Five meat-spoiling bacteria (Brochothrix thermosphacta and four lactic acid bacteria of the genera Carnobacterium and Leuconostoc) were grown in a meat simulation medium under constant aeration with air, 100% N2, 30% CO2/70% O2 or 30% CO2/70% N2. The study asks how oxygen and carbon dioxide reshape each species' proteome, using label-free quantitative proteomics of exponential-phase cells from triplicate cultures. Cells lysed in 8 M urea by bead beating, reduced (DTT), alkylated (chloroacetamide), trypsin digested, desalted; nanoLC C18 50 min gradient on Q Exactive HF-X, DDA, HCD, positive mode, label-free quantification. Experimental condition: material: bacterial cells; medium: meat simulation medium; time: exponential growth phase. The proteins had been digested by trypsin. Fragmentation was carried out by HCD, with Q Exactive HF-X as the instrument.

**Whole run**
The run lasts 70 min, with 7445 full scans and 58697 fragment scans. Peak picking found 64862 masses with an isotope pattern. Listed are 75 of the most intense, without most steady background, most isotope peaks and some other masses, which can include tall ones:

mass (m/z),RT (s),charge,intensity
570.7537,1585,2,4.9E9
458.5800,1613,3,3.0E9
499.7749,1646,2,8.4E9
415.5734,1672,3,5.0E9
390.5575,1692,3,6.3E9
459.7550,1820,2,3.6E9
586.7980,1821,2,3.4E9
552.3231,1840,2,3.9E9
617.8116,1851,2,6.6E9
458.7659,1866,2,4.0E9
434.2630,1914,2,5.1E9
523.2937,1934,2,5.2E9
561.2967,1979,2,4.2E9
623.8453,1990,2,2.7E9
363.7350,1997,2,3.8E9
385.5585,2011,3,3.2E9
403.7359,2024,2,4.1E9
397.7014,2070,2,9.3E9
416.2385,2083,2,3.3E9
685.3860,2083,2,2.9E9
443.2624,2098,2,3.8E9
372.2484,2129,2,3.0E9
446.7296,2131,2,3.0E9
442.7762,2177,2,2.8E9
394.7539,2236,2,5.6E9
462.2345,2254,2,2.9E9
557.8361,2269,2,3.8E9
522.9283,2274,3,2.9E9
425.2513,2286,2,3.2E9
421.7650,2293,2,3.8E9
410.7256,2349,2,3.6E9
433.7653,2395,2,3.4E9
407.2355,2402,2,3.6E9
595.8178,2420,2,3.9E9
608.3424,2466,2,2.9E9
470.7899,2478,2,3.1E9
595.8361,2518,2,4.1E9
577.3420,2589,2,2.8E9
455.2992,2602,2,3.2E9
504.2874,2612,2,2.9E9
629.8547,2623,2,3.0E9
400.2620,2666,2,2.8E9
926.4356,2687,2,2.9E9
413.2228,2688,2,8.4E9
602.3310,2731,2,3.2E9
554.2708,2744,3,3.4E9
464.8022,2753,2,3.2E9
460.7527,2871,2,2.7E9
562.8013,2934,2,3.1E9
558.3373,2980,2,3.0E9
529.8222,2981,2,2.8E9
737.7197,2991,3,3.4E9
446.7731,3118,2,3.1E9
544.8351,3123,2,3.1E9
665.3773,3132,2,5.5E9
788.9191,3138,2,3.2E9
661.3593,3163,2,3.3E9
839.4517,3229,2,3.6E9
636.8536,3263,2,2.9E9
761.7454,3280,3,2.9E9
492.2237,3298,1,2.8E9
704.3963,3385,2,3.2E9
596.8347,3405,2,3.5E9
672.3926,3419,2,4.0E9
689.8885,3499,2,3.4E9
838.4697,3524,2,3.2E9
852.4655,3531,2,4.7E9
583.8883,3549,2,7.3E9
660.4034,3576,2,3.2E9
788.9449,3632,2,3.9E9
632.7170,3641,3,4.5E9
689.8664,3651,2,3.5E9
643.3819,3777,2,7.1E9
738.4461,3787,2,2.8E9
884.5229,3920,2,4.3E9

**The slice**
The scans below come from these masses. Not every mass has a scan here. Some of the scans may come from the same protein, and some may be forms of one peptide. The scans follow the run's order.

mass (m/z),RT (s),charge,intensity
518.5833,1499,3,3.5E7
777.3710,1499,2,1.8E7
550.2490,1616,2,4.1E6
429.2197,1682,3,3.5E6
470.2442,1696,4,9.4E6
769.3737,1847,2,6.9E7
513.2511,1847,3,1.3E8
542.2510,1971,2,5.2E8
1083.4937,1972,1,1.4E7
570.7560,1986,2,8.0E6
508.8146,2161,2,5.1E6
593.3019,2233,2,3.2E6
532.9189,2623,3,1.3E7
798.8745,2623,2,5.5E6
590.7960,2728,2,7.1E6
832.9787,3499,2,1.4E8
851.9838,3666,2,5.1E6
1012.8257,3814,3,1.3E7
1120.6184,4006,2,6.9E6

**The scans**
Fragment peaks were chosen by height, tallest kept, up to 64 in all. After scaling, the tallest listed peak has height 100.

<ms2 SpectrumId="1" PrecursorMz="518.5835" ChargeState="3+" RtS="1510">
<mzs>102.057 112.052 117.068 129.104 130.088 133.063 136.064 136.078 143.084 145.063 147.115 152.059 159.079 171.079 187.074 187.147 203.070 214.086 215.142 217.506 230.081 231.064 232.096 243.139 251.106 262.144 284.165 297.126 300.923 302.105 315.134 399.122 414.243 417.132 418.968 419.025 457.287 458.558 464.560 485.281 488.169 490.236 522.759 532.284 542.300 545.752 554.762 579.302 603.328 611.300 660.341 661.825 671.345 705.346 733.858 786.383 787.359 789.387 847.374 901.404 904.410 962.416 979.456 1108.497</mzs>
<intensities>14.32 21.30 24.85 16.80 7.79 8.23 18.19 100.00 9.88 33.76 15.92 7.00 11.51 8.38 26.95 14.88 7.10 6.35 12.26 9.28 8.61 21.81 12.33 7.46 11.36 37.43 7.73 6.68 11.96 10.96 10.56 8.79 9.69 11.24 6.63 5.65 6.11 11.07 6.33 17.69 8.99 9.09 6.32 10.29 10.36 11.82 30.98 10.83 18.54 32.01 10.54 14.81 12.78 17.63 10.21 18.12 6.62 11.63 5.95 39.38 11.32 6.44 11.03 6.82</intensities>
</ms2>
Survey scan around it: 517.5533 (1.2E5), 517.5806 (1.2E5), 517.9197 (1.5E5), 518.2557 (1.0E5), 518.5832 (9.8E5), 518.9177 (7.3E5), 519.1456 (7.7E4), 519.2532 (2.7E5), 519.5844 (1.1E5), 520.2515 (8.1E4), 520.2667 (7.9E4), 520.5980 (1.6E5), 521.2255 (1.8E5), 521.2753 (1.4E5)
Interpretation: SGSTIETTM[+15.9949]RPDDK 0.99
Annotation:
102.06 → imm. E
117.07 → a2
129.10 → y1-H2O
130.09 → y1-NH3
145.06 → b2
147.12 → y1
214.09 → b3-H2O
232.10 → b3
262.14 → y2
315.13 → b4-H2O
490.24 → y8++
522.76 → y9-CH4SO++
545.75 → y9-H2O++
554.76 → y9++
579.30 → y10-CH4SO++
611.30 → y10++
661.83 → y11++
705.35 → y12++
733.86 → y13++
979.46 → y8
1108.50 → y9

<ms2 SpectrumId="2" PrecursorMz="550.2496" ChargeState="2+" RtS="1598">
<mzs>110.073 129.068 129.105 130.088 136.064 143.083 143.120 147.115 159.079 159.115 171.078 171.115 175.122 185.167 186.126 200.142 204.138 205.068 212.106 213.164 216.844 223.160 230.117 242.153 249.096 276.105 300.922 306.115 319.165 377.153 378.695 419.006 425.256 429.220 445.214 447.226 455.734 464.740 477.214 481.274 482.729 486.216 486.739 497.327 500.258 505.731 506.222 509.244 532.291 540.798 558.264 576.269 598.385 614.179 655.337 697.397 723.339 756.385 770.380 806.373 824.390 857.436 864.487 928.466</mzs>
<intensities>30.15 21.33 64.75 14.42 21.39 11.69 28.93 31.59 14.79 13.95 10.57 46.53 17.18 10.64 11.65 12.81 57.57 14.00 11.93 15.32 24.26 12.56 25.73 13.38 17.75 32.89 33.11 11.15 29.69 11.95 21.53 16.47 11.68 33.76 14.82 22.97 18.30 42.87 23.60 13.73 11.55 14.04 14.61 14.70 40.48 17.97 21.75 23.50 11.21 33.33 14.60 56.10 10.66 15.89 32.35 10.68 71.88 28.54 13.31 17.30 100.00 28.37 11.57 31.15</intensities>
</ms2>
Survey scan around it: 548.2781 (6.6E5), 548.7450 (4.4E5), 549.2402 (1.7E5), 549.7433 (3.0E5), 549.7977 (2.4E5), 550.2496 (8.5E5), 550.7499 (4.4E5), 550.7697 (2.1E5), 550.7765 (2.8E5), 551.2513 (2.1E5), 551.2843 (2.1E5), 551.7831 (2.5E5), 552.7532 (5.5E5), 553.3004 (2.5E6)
Interpretation: AGM[+15.9949]TFEQDGK 0.99
Annotation:
129.07 → b2
129.11 → y1-H2O
130.09 → y1-NH3
147.12 → y1
186.13 → y2-H2O
204.14 → y2
212.11 → b3-CH4SO
276.11 → b3
306.12 → int(GM[+15.9949]T)
319.17 → y3
377.15 → b4
429.22 → y4-H2O
447.23 → y4
477.21 → y8-H2O++
486.22 → y8++
558.26 → y5-H2O
576.27 → y5
723.34 → y6
806.37 → y7-H2O
824.39 → y7

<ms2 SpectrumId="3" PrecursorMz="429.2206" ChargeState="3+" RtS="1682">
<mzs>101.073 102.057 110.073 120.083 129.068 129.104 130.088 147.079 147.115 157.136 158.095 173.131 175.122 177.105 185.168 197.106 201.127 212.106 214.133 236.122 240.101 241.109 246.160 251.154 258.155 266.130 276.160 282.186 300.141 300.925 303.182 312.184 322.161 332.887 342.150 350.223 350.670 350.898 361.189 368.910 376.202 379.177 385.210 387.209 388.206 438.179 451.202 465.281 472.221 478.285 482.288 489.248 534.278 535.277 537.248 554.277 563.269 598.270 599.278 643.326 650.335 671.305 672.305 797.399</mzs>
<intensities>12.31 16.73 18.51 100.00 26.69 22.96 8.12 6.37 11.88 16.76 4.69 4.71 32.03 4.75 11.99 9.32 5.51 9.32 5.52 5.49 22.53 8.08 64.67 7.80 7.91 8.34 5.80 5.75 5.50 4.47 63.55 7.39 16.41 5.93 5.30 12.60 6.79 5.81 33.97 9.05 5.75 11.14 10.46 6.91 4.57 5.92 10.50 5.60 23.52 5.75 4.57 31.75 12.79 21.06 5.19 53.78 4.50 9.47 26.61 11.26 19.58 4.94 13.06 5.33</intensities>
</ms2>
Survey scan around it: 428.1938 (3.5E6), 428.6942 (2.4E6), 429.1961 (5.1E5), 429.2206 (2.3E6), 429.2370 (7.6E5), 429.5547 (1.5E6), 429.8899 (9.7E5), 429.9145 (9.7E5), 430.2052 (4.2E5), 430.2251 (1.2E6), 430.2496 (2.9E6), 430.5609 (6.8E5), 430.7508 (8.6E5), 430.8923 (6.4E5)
Interpretation: VIHQN[+0.9840]GFQDAR 0.95
Annotation:
101.07 → imm. Q
110.07 → imm. H
120.08 → imm. F
158.10 → y1-NH3
175.12 → y1
185.17 → a2
236.12 → y4-H2O++
246.16 → y2
350.22 → b3
361.19 → y3
438.18 → int(HQN[+0.9840]G)
472.22 → y4-NH3
478.29 → b4
489.25 → y4
537.25 → y9++
643.33 → precursor++
650.34 → b6
797.40 → b7

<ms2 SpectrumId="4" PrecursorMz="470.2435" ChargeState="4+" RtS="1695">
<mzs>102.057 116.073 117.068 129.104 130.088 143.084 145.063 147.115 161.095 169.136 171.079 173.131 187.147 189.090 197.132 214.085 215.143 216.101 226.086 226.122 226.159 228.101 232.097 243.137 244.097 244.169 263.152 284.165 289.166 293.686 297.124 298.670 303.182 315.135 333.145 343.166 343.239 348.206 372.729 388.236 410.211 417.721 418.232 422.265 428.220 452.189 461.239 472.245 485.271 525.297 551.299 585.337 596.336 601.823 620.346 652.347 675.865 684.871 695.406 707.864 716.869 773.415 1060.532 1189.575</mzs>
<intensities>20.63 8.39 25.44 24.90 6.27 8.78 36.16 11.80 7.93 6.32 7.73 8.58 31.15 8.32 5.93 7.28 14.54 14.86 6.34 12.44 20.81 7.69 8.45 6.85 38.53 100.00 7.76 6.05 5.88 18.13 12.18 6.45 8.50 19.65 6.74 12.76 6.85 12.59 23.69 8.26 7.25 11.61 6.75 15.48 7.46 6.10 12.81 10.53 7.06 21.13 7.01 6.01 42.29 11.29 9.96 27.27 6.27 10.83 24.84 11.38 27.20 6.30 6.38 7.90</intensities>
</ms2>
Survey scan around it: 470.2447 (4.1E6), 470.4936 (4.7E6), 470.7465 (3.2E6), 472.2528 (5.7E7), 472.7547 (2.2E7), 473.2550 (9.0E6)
Against scan 1, the neutral mass is about 324.22 Da heavier. The peaks in common include scan 1's b2, b3 and y1. Shifted by that mass, divided by the ion's charge: scan 1's y8++ to 652.35 (y11++ here), y9++ to 716.87 (y12++ here), y10++ to 773.42 (y13++ here).
Interpretation: SGSTIETTM[+15.9949]RPDDKVPK 0.99
Annotation:
102.06 → imm. E
117.07 → a2
129.10 → y1-H2O
130.09 → y1-NH3
145.06 → b2
147.12 → y1
214.09 → b3-H2O
226.16 → y2-H2O
232.10 → b3
244.17 → y2
293.69 → y5++
315.14 → b4-H2O
333.15 → b4
343.24 → y3
428.22 → b5-H2O
551.30 → y9++
601.82 → y10++
620.35 → y11-CH4SO++
652.35 → y11++
684.87 → y12-CH4SO++
707.86 → y12-H2O++
716.87 → y12++
773.42 → y13++

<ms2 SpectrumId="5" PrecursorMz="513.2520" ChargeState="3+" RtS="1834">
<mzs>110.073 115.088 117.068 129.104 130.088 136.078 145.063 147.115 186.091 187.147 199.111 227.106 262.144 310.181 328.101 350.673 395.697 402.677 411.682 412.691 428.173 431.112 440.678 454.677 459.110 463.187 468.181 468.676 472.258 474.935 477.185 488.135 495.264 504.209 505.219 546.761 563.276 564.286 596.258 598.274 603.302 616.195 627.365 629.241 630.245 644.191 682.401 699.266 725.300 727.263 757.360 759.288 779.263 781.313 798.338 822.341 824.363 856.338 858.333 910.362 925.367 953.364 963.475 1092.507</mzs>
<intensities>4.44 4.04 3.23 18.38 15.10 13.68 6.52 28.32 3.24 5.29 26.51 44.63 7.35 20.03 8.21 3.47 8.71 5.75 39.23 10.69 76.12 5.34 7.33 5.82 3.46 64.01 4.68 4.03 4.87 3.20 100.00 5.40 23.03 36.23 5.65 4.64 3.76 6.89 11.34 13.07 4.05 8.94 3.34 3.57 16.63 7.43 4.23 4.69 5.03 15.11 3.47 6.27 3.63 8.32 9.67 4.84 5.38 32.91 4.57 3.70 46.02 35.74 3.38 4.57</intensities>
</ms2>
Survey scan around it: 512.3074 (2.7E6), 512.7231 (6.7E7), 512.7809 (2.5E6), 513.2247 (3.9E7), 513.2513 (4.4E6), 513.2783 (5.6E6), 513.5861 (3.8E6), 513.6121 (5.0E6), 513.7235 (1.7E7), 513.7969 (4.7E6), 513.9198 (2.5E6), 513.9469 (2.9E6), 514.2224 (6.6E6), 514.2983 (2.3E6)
Against scan 1, the neutral mass is about 15.99 Da lighter. Shared peaks include that scan's b2, y1 and y2. Shifted by that mass, divided by the ion's charge: scan 1's y8 to 963.48, y9 to 1092.51, y9++ to 546.76, y10++ to 603.30.
Interpretation: SGSTIETTMRPDDK 0.90
Annotation:
117.07 → a2
129.10 → y1-H2O
130.09 → y1-NH3
145.06 → b2
147.12 → y1
262.14 → y2
546.76 → y9++
603.30 → y10++
963.48 → y8
1092.51 → y9

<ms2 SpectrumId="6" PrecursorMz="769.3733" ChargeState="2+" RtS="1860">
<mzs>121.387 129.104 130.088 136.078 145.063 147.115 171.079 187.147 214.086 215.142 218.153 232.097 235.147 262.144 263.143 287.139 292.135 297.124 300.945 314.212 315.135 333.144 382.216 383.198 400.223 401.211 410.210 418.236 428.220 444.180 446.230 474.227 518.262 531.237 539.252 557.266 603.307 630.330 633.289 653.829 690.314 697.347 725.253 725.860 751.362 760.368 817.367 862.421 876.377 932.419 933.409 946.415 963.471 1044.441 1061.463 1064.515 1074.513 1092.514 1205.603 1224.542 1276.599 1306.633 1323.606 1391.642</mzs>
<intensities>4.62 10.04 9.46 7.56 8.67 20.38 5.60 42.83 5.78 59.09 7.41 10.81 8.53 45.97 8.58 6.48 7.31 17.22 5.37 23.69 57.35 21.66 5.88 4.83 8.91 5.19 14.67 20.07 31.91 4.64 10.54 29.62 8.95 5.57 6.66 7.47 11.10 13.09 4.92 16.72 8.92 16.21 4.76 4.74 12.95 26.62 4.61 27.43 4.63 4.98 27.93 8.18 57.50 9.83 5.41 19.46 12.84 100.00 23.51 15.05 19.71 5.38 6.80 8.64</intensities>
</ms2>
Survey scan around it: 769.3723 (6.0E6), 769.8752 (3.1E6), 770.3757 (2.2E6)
Same neutral mass as scan 5, in a different charge state and at about the same time. The peaks in common include that scan's b2, y1, y2, y8, y9 and y10++.
Interpretation: SGSTIETTMRPDDK 0.99
Annotation:
129.10 → y1-H2O
130.09 → y1-NH3
145.06 → b2
147.12 → y1
187.15 → int(TI-CO)
214.09 → b3-H2O
215.14 → int(TI)
232.10 → b3
262.14 → y2
315.14 → b4-H2O
333.14 → b4
418.24 → a5
428.22 → b5-H2O
446.23 → b5
474.23 → y4
557.27 → b6-H2O
603.31 → y10++
630.33 → y5
653.83 → y11++
697.35 → y12++
725.86 → y13++
760.37 → precursor-H2O++
862.42 → y7
963.47 → y8
1064.52 → b10
1074.51 → y9-H2O
1092.51 → y9
1205.60 → y10
1276.60 → b12
1391.64 → b13

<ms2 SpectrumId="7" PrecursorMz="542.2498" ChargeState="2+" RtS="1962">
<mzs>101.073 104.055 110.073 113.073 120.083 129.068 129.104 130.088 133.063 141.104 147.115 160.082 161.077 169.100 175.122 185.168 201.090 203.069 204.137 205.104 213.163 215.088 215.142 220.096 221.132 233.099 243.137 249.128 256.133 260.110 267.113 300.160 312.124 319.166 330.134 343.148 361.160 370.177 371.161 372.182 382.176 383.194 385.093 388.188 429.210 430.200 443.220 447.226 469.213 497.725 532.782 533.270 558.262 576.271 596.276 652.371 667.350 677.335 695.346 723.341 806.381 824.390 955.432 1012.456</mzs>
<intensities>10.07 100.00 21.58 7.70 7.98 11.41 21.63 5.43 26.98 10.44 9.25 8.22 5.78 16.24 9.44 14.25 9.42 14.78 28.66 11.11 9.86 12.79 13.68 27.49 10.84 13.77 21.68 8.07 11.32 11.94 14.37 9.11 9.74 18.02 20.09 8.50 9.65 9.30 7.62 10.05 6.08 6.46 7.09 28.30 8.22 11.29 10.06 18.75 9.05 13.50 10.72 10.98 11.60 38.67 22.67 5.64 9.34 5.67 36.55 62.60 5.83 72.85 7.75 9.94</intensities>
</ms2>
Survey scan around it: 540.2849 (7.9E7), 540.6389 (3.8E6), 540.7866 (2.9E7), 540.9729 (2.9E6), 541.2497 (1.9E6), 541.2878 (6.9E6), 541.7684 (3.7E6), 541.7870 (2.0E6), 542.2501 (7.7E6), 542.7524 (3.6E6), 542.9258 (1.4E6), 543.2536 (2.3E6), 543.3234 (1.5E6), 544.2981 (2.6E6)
Relative to scan 2, this peptide measures about 16.00 Da lighter. Shared peaks include that scan's b2, y1, y2, y3, y4, y5, y6 and y7. Moved by the same mass: that scan's b3 to 260.11, b4 to 361.16.
Interpretation: AGMTFEQDGK 0.99
Annotation:
101.07 → a2
104.06 → imm. M
120.08 → imm. F
129.07 → b2
129.10 → y1-H2O
130.09 → y1-NH3
147.12 → y1
204.14 → y2
205.10 → int(MT-CO)
215.09 → int(MT-H2O)
221.13 → int(TF-CO)
233.10 → int(MT)
249.13 → int(TF)
260.11 → b3
319.17 → y3
343.15 → b4-H2O
361.16 → b4
430.20 → y4-NH3
447.23 → y4
469.21 → y8-H2O++
497.73 → y9-H2O++
558.26 → y5-H2O
576.27 → y5
723.34 → y6
806.38 → y7-H2O
824.39 → y7
955.43 → y8
1012.46 → y9

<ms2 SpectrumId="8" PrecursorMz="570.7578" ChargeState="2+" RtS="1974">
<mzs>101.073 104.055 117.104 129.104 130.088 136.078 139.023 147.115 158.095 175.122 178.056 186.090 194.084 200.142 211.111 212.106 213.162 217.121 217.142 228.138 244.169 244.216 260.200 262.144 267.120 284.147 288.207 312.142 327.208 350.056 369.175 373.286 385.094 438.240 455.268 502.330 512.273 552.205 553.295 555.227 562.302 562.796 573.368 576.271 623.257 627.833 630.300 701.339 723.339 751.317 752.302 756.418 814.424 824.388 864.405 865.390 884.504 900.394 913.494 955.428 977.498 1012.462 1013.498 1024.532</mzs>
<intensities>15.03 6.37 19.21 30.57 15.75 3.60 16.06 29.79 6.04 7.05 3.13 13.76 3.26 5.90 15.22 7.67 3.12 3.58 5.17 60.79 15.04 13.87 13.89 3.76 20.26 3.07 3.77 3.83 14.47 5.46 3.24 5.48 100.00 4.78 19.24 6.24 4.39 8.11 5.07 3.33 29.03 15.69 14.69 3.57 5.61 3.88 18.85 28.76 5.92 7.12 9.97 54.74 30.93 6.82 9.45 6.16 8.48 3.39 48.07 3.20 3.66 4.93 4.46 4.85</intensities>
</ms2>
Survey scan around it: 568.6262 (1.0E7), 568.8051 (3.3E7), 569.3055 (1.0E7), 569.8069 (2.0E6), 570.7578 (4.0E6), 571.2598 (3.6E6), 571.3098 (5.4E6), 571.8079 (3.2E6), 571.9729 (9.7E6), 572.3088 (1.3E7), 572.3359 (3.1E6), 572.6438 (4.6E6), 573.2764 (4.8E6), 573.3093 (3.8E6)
Interpretation: [+57.0215]-AGMTFEQDGK 0.35
Annotation:
101.07 → a1
104.06 → imm. M
129.10 → y1-H2O
130.09 → y1-NH3
147.12 → y1
158.10 → a2
186.09 → b2
576.27 → y5
723.34 → y6
824.39 → y7
955.43 → y8
1012.46 → y9

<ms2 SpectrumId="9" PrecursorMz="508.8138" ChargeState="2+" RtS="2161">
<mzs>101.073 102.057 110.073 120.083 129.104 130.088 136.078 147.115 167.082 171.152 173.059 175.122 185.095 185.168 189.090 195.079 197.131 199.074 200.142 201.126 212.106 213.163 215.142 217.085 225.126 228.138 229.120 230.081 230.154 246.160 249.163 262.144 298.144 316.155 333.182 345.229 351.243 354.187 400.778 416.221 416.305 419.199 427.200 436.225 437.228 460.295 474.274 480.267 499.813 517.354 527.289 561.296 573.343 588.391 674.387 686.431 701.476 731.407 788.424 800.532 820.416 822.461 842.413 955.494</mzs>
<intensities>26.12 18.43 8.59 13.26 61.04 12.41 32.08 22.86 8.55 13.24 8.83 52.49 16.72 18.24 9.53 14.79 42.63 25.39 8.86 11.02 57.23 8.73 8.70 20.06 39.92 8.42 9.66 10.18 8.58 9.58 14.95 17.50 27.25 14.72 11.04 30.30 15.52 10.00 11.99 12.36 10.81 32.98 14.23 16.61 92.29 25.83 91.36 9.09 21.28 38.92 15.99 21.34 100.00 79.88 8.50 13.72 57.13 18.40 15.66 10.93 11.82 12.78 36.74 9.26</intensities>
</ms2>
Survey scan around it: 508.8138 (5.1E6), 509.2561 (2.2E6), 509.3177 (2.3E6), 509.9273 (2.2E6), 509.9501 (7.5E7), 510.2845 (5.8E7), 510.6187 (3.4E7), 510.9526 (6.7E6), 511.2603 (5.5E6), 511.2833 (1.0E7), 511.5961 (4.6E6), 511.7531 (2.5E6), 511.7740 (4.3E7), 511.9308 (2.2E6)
Interpretation: ESVLATIKR 0.90
Annotation:
102.06 → a1
175.12 → y1
189.09 → a2
199.07 → b2-H2O
217.09 → b2
298.14 → b3-H2O
316.16 → b3
351.24 → y6++
400.78 → y7++
416.31 → y3
499.81 → precursor-H2O++
517.35 → y4
588.39 → y5
701.48 → y6

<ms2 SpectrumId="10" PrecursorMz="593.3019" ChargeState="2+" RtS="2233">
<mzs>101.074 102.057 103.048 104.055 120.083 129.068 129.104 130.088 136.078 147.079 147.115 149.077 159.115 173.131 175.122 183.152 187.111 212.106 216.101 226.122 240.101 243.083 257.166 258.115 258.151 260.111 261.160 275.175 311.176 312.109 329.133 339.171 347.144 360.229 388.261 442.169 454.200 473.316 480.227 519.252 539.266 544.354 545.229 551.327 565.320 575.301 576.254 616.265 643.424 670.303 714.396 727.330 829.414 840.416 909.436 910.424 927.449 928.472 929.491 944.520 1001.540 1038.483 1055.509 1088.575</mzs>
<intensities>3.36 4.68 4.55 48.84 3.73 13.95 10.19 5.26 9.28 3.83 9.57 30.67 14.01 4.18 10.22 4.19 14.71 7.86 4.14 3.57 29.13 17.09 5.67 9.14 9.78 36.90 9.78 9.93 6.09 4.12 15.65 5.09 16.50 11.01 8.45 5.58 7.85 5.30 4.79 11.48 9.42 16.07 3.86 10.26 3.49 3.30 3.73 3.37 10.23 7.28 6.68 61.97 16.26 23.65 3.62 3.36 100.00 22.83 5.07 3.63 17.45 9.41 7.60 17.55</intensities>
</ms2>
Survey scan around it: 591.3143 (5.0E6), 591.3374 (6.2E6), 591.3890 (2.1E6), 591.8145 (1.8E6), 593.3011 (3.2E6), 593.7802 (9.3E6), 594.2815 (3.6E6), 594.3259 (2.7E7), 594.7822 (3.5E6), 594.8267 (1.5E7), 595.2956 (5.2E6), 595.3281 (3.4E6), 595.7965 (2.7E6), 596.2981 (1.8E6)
Interpretation: EQVDYYIQK 0.99
Annotation:
102.06 → a1
129.10 → y1-H2O
130.09 → y1-NH3
136.08 → imm. Y
147.12 → y1
240.10 → b2-H2O
257.17 → y2-H2O
258.12 → b2
258.15 → y2-NH3
275.18 → y2
339.17 → b3-H2O
388.26 → y3
454.20 → b4-H2O
551.33 → y4
714.40 → y5
829.41 → y6
Likely co-fragmented peptide: MQSIGMNSYR/2 at m/z 593.78, with y1 175.12, b2 260.11, b3 347.14, y4 539.27, y5 670.30, y6 727.33, y7 840.42, y8 927.45, y9 1055.51

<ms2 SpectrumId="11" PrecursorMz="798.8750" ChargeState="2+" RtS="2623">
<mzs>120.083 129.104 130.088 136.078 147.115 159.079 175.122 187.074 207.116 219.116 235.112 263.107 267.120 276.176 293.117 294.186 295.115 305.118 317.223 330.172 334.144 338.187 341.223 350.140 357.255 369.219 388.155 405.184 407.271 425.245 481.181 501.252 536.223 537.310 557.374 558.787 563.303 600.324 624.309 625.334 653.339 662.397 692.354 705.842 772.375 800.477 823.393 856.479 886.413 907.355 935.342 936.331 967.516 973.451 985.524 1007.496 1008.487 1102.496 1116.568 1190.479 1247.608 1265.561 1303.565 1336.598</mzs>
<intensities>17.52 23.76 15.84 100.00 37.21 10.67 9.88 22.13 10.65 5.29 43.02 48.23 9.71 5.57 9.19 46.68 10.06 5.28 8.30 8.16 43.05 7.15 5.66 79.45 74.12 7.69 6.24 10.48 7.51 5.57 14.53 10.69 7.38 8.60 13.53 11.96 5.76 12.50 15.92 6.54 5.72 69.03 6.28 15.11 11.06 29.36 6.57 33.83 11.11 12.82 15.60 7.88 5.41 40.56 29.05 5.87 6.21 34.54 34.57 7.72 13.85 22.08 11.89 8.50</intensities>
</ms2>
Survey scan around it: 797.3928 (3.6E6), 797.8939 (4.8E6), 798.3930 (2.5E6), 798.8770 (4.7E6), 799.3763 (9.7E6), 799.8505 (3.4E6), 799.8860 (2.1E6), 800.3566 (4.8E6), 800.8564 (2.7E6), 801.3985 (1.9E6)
Interpretation: GEYMMEGHPSAIFK 0.99
Annotation:
120.08 → imm. F
129.10 → y1-H2O
130.09 → y1-NH3
136.08 → imm. Y
147.12 → y1
159.08 → a2
187.07 → b2
267.12 → int(YM-CO)
276.18 → y2-H2O
293.12 → int(EY)
294.19 → y2
295.12 → int(YM)
350.14 → b3
369.22 → int(PSAI)
407.27 → y3
481.18 → b4
558.79 → y10++
624.31 → y11++
662.40 → y6
705.84 → y12++
856.48 → y8
967.52 → y9-H2O
985.52 → y9
1116.57 → y10
1190.48 → b11
1247.61 → y11
1303.57 → b12

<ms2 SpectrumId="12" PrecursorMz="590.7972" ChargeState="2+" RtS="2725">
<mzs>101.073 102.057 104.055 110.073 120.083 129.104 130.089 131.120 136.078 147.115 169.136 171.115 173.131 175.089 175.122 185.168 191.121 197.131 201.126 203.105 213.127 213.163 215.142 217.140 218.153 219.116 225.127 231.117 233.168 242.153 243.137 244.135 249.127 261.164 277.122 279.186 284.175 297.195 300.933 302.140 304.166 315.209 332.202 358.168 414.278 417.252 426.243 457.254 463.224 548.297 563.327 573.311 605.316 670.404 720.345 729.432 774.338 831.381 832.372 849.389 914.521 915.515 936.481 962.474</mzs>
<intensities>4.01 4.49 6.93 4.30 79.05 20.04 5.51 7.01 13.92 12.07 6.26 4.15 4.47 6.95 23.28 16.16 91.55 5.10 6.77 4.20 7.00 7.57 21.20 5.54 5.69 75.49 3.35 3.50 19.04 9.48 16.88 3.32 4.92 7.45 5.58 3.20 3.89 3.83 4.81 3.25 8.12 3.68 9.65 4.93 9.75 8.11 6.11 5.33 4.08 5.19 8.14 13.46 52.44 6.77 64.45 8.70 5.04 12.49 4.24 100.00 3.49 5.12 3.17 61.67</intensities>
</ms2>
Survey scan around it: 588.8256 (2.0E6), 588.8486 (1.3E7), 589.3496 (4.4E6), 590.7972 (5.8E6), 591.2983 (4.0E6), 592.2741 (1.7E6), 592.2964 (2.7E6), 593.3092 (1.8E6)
Interpretation: AFIEDGMIER 0.99
Annotation:
102.06 → imm. E
104.06 → imm. M
120.08 → imm. F
175.12 → y1
191.12 → a2
215.14 → int(IE-CO)
219.12 → b2
225.13 → int(IE-H2O)
233.17 → int(FI-CO)
243.14 → int(IE)
261.16 → int(FI)
304.17 → y2
332.20 → b3
358.17 → int(IED)
417.25 → y3
548.30 → y4
605.32 → y5
720.35 → y6
831.38 → y7-H2O
849.39 → y7
962.47 → y8

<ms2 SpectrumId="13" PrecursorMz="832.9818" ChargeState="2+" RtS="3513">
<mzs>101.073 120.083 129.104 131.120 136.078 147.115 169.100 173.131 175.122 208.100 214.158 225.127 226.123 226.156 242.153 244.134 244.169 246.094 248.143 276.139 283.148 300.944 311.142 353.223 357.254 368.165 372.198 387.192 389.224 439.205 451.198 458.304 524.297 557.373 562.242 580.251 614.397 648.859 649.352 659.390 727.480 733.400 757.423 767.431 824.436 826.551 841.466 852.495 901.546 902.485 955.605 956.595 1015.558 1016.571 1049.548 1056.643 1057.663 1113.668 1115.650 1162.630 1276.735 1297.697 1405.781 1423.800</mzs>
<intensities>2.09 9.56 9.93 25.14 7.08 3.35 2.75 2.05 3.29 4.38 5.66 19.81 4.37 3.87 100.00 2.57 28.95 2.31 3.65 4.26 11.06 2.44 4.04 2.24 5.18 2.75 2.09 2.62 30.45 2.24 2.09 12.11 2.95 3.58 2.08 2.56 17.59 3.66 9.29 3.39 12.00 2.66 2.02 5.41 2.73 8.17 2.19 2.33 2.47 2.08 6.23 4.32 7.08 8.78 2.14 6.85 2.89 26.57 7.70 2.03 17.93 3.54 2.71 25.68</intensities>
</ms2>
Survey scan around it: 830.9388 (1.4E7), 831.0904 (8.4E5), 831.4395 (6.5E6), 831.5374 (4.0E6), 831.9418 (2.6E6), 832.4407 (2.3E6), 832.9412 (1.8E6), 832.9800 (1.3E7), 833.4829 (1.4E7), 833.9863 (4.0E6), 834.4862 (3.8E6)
Interpretation: IQFYGTEVIGVTLPK 0.99
Annotation:
101.07 → imm. Q
120.08 → imm. F
129.10 → y1-H2O
136.08 → imm. Y
147.12 → y1
214.16 → a2
225.13 → b2-NH3
226.16 → y2-H2O
242.15 → b2
244.17 → y2
248.14 → int(QF-CO)
276.14 → int(QF)
283.15 → int(FY-CO)
311.14 → int(FY)
357.25 → y3
368.17 → int(FYG)
372.20 → b3-NH3
387.19 → int(GTEV)
389.22 → b3
439.21 → int(QFY)
458.30 → y4
557.37 → y5
614.40 → y6
727.48 → y7
767.43 → y14-H2O++
826.55 → y8
1056.64 → y10
1113.67 → y11
1276.74 → y12
1405.78 → y13-H2O
1423.80 → y13

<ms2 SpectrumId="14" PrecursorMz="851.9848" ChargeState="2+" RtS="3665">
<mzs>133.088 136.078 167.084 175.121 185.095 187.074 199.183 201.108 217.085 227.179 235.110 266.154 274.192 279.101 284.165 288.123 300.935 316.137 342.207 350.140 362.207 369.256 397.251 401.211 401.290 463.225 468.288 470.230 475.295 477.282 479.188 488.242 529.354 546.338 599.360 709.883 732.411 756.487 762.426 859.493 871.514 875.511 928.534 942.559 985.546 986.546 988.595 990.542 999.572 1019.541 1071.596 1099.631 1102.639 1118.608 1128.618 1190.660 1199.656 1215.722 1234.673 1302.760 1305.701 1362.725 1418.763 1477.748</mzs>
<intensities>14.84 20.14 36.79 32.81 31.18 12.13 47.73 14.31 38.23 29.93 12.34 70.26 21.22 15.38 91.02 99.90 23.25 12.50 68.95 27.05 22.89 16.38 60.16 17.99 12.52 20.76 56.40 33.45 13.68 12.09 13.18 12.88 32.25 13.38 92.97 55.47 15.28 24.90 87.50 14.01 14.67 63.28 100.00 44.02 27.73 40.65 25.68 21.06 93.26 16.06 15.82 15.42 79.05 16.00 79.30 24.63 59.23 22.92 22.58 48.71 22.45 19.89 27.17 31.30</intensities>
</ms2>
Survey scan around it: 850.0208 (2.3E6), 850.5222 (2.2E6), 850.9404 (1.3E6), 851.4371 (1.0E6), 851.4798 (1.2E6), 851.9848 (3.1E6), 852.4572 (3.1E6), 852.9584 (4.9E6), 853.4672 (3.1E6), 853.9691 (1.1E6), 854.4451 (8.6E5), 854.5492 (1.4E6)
Interpretation: SEALSINLLYPVEVR 0.99
Annotation:
136.08 → imm. Y
175.12 → y1
217.09 → b2
274.19 → y2
288.12 → b3
401.21 → b4
470.23 → b5-H2O
488.24 → b5
599.36 → y5
762.43 → y6
875.51 → y7
988.60 → y8
1102.64 → y9
1215.72 → y10
1302.76 → y11
Likely co-fragmented peptide: LLDYAEAGDNIGALLR/2 at m/z 852.46, with b2 227.18, b3 342.21, y3 401.29, y5 529.35, y7 756.49, y8 871.51, y9 928.53, y10 999.57, y11 1128.62, y12 1199.66, y13 1362.73, y14 1477.75

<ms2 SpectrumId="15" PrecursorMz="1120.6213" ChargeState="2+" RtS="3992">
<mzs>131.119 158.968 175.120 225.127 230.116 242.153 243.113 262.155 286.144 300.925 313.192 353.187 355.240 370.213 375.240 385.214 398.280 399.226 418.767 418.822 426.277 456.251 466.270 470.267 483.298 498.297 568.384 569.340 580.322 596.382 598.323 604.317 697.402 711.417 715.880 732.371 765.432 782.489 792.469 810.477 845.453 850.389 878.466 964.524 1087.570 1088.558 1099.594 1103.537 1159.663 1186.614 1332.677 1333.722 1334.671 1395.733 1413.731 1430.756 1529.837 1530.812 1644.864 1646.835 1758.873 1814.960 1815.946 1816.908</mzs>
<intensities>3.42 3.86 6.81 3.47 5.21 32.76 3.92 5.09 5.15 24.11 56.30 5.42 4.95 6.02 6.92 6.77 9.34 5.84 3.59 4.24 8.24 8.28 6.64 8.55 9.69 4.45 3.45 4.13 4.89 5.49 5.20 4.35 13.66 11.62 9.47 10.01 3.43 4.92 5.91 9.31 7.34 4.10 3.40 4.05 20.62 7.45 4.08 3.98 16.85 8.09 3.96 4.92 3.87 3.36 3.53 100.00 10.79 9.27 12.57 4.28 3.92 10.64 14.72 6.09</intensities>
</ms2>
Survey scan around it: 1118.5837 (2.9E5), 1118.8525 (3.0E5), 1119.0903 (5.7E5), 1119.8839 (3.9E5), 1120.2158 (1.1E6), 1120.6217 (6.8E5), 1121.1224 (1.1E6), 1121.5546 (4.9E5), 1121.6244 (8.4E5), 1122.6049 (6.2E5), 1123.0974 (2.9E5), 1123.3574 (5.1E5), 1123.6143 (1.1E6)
Interpretation: LQAIGLDVPFVNQLQNDLSR 0.99
Annotation:
175.12 → y1
225.13 → b2-NH3
242.15 → b2
243.11 → int(NQ)
262.16 → y2
286.14 → int(GLD)
313.19 → b3
355.24 → int(AIGL)
370.21 → int(QLQ)
375.24 → y3
385.21 → int(GLDV)
398.28 → a4
399.23 → int(IGLD)
426.28 → b4
466.27 → b5-NH3
483.30 → b5
568.38 → a6
596.38 → b6
604.32 → y5
711.42 → b7
715.88 → y12++
732.37 → y6
782.49 → a8
792.47 → b8-H2O
810.48 → b8
845.45 → y7
964.52 → y17++
1087.57 → y9
1186.61 → y10
1333.72 → y11
1413.73 → y12-NH3
1430.76 → y12
1529.84 → y13
1644.86 → y14
1814.96 → y16

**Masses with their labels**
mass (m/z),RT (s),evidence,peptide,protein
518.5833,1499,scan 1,SGSTIETTM[+15.9949]RPDDK,efp
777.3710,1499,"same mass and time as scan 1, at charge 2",SGSTIETTM[+15.9949]RPDDK,efp
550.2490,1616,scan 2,AGM[+15.9949]TFEQDGK,efp
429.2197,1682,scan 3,VIHQN[+0.9840]GFQDAR,Crp/Fnr family transcriptional regulator (A0A1D2L2V5)
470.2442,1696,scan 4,SGSTIETTM[+15.9949]RPDDKVPK,efp
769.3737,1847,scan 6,SGSTIETTMRPDDK,efp
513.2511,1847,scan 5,SGSTIETTMRPDDK,efp
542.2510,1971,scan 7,AGMTFEQDGK,efp
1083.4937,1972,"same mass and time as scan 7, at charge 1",AGMTFEQDGK,efp
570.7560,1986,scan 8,[+57.0215]-AGMTFEQDGK (only a guess),"efp, if the peptide is right"
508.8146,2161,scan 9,ESVLATIKR,ecfA
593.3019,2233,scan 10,EQVDYYIQK,Crp/Fnr family transcriptional regulator (A0A1D2L2V5)
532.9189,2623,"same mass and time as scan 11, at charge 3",GEYMMEGHPSAIFK,ecfA
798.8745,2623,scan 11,GEYMMEGHPSAIFK,ecfA
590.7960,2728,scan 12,AFIEDGMIER,Crp/Fnr family transcriptional regulator (A0A1D2L2V5)
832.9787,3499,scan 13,IQFYGTEVIGVTLPK,efp
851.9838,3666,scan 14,SEALSINLLYPVEVR,Crp/Fnr family transcriptional regulator (A0A1D2L2V5)
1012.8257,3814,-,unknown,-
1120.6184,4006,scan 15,LQAIGLDVPFVNQLQNDLSR,ecfA

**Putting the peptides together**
- Scans 1, 2, 4, 5, 6, 7 and 13: 4 peptides of Elongation factor P (efp, A0A1D2LCJ3). These scans cover residues 9-18, 46-62 and 113-127 of its 187 residues. Scan 8 may belong here too.
- Scans 3, 10, 12 and 14: 4 peptides of Crp/Fnr family transcriptional regulator (CNY62_03415, A0A1D2L2V5). These scans cover residues 20-28, 125-135, 152-166 and 208-217 of its 239 residues.
- Scans 9, 11 and 15: 3 peptides of Energizing coupling factor of ABC influx transporter (ATP-binding protein) (ecfA, A0A1D2KUQ9). These scans cover residues 179-187, 218-231 and 236-255 of its 281 residues.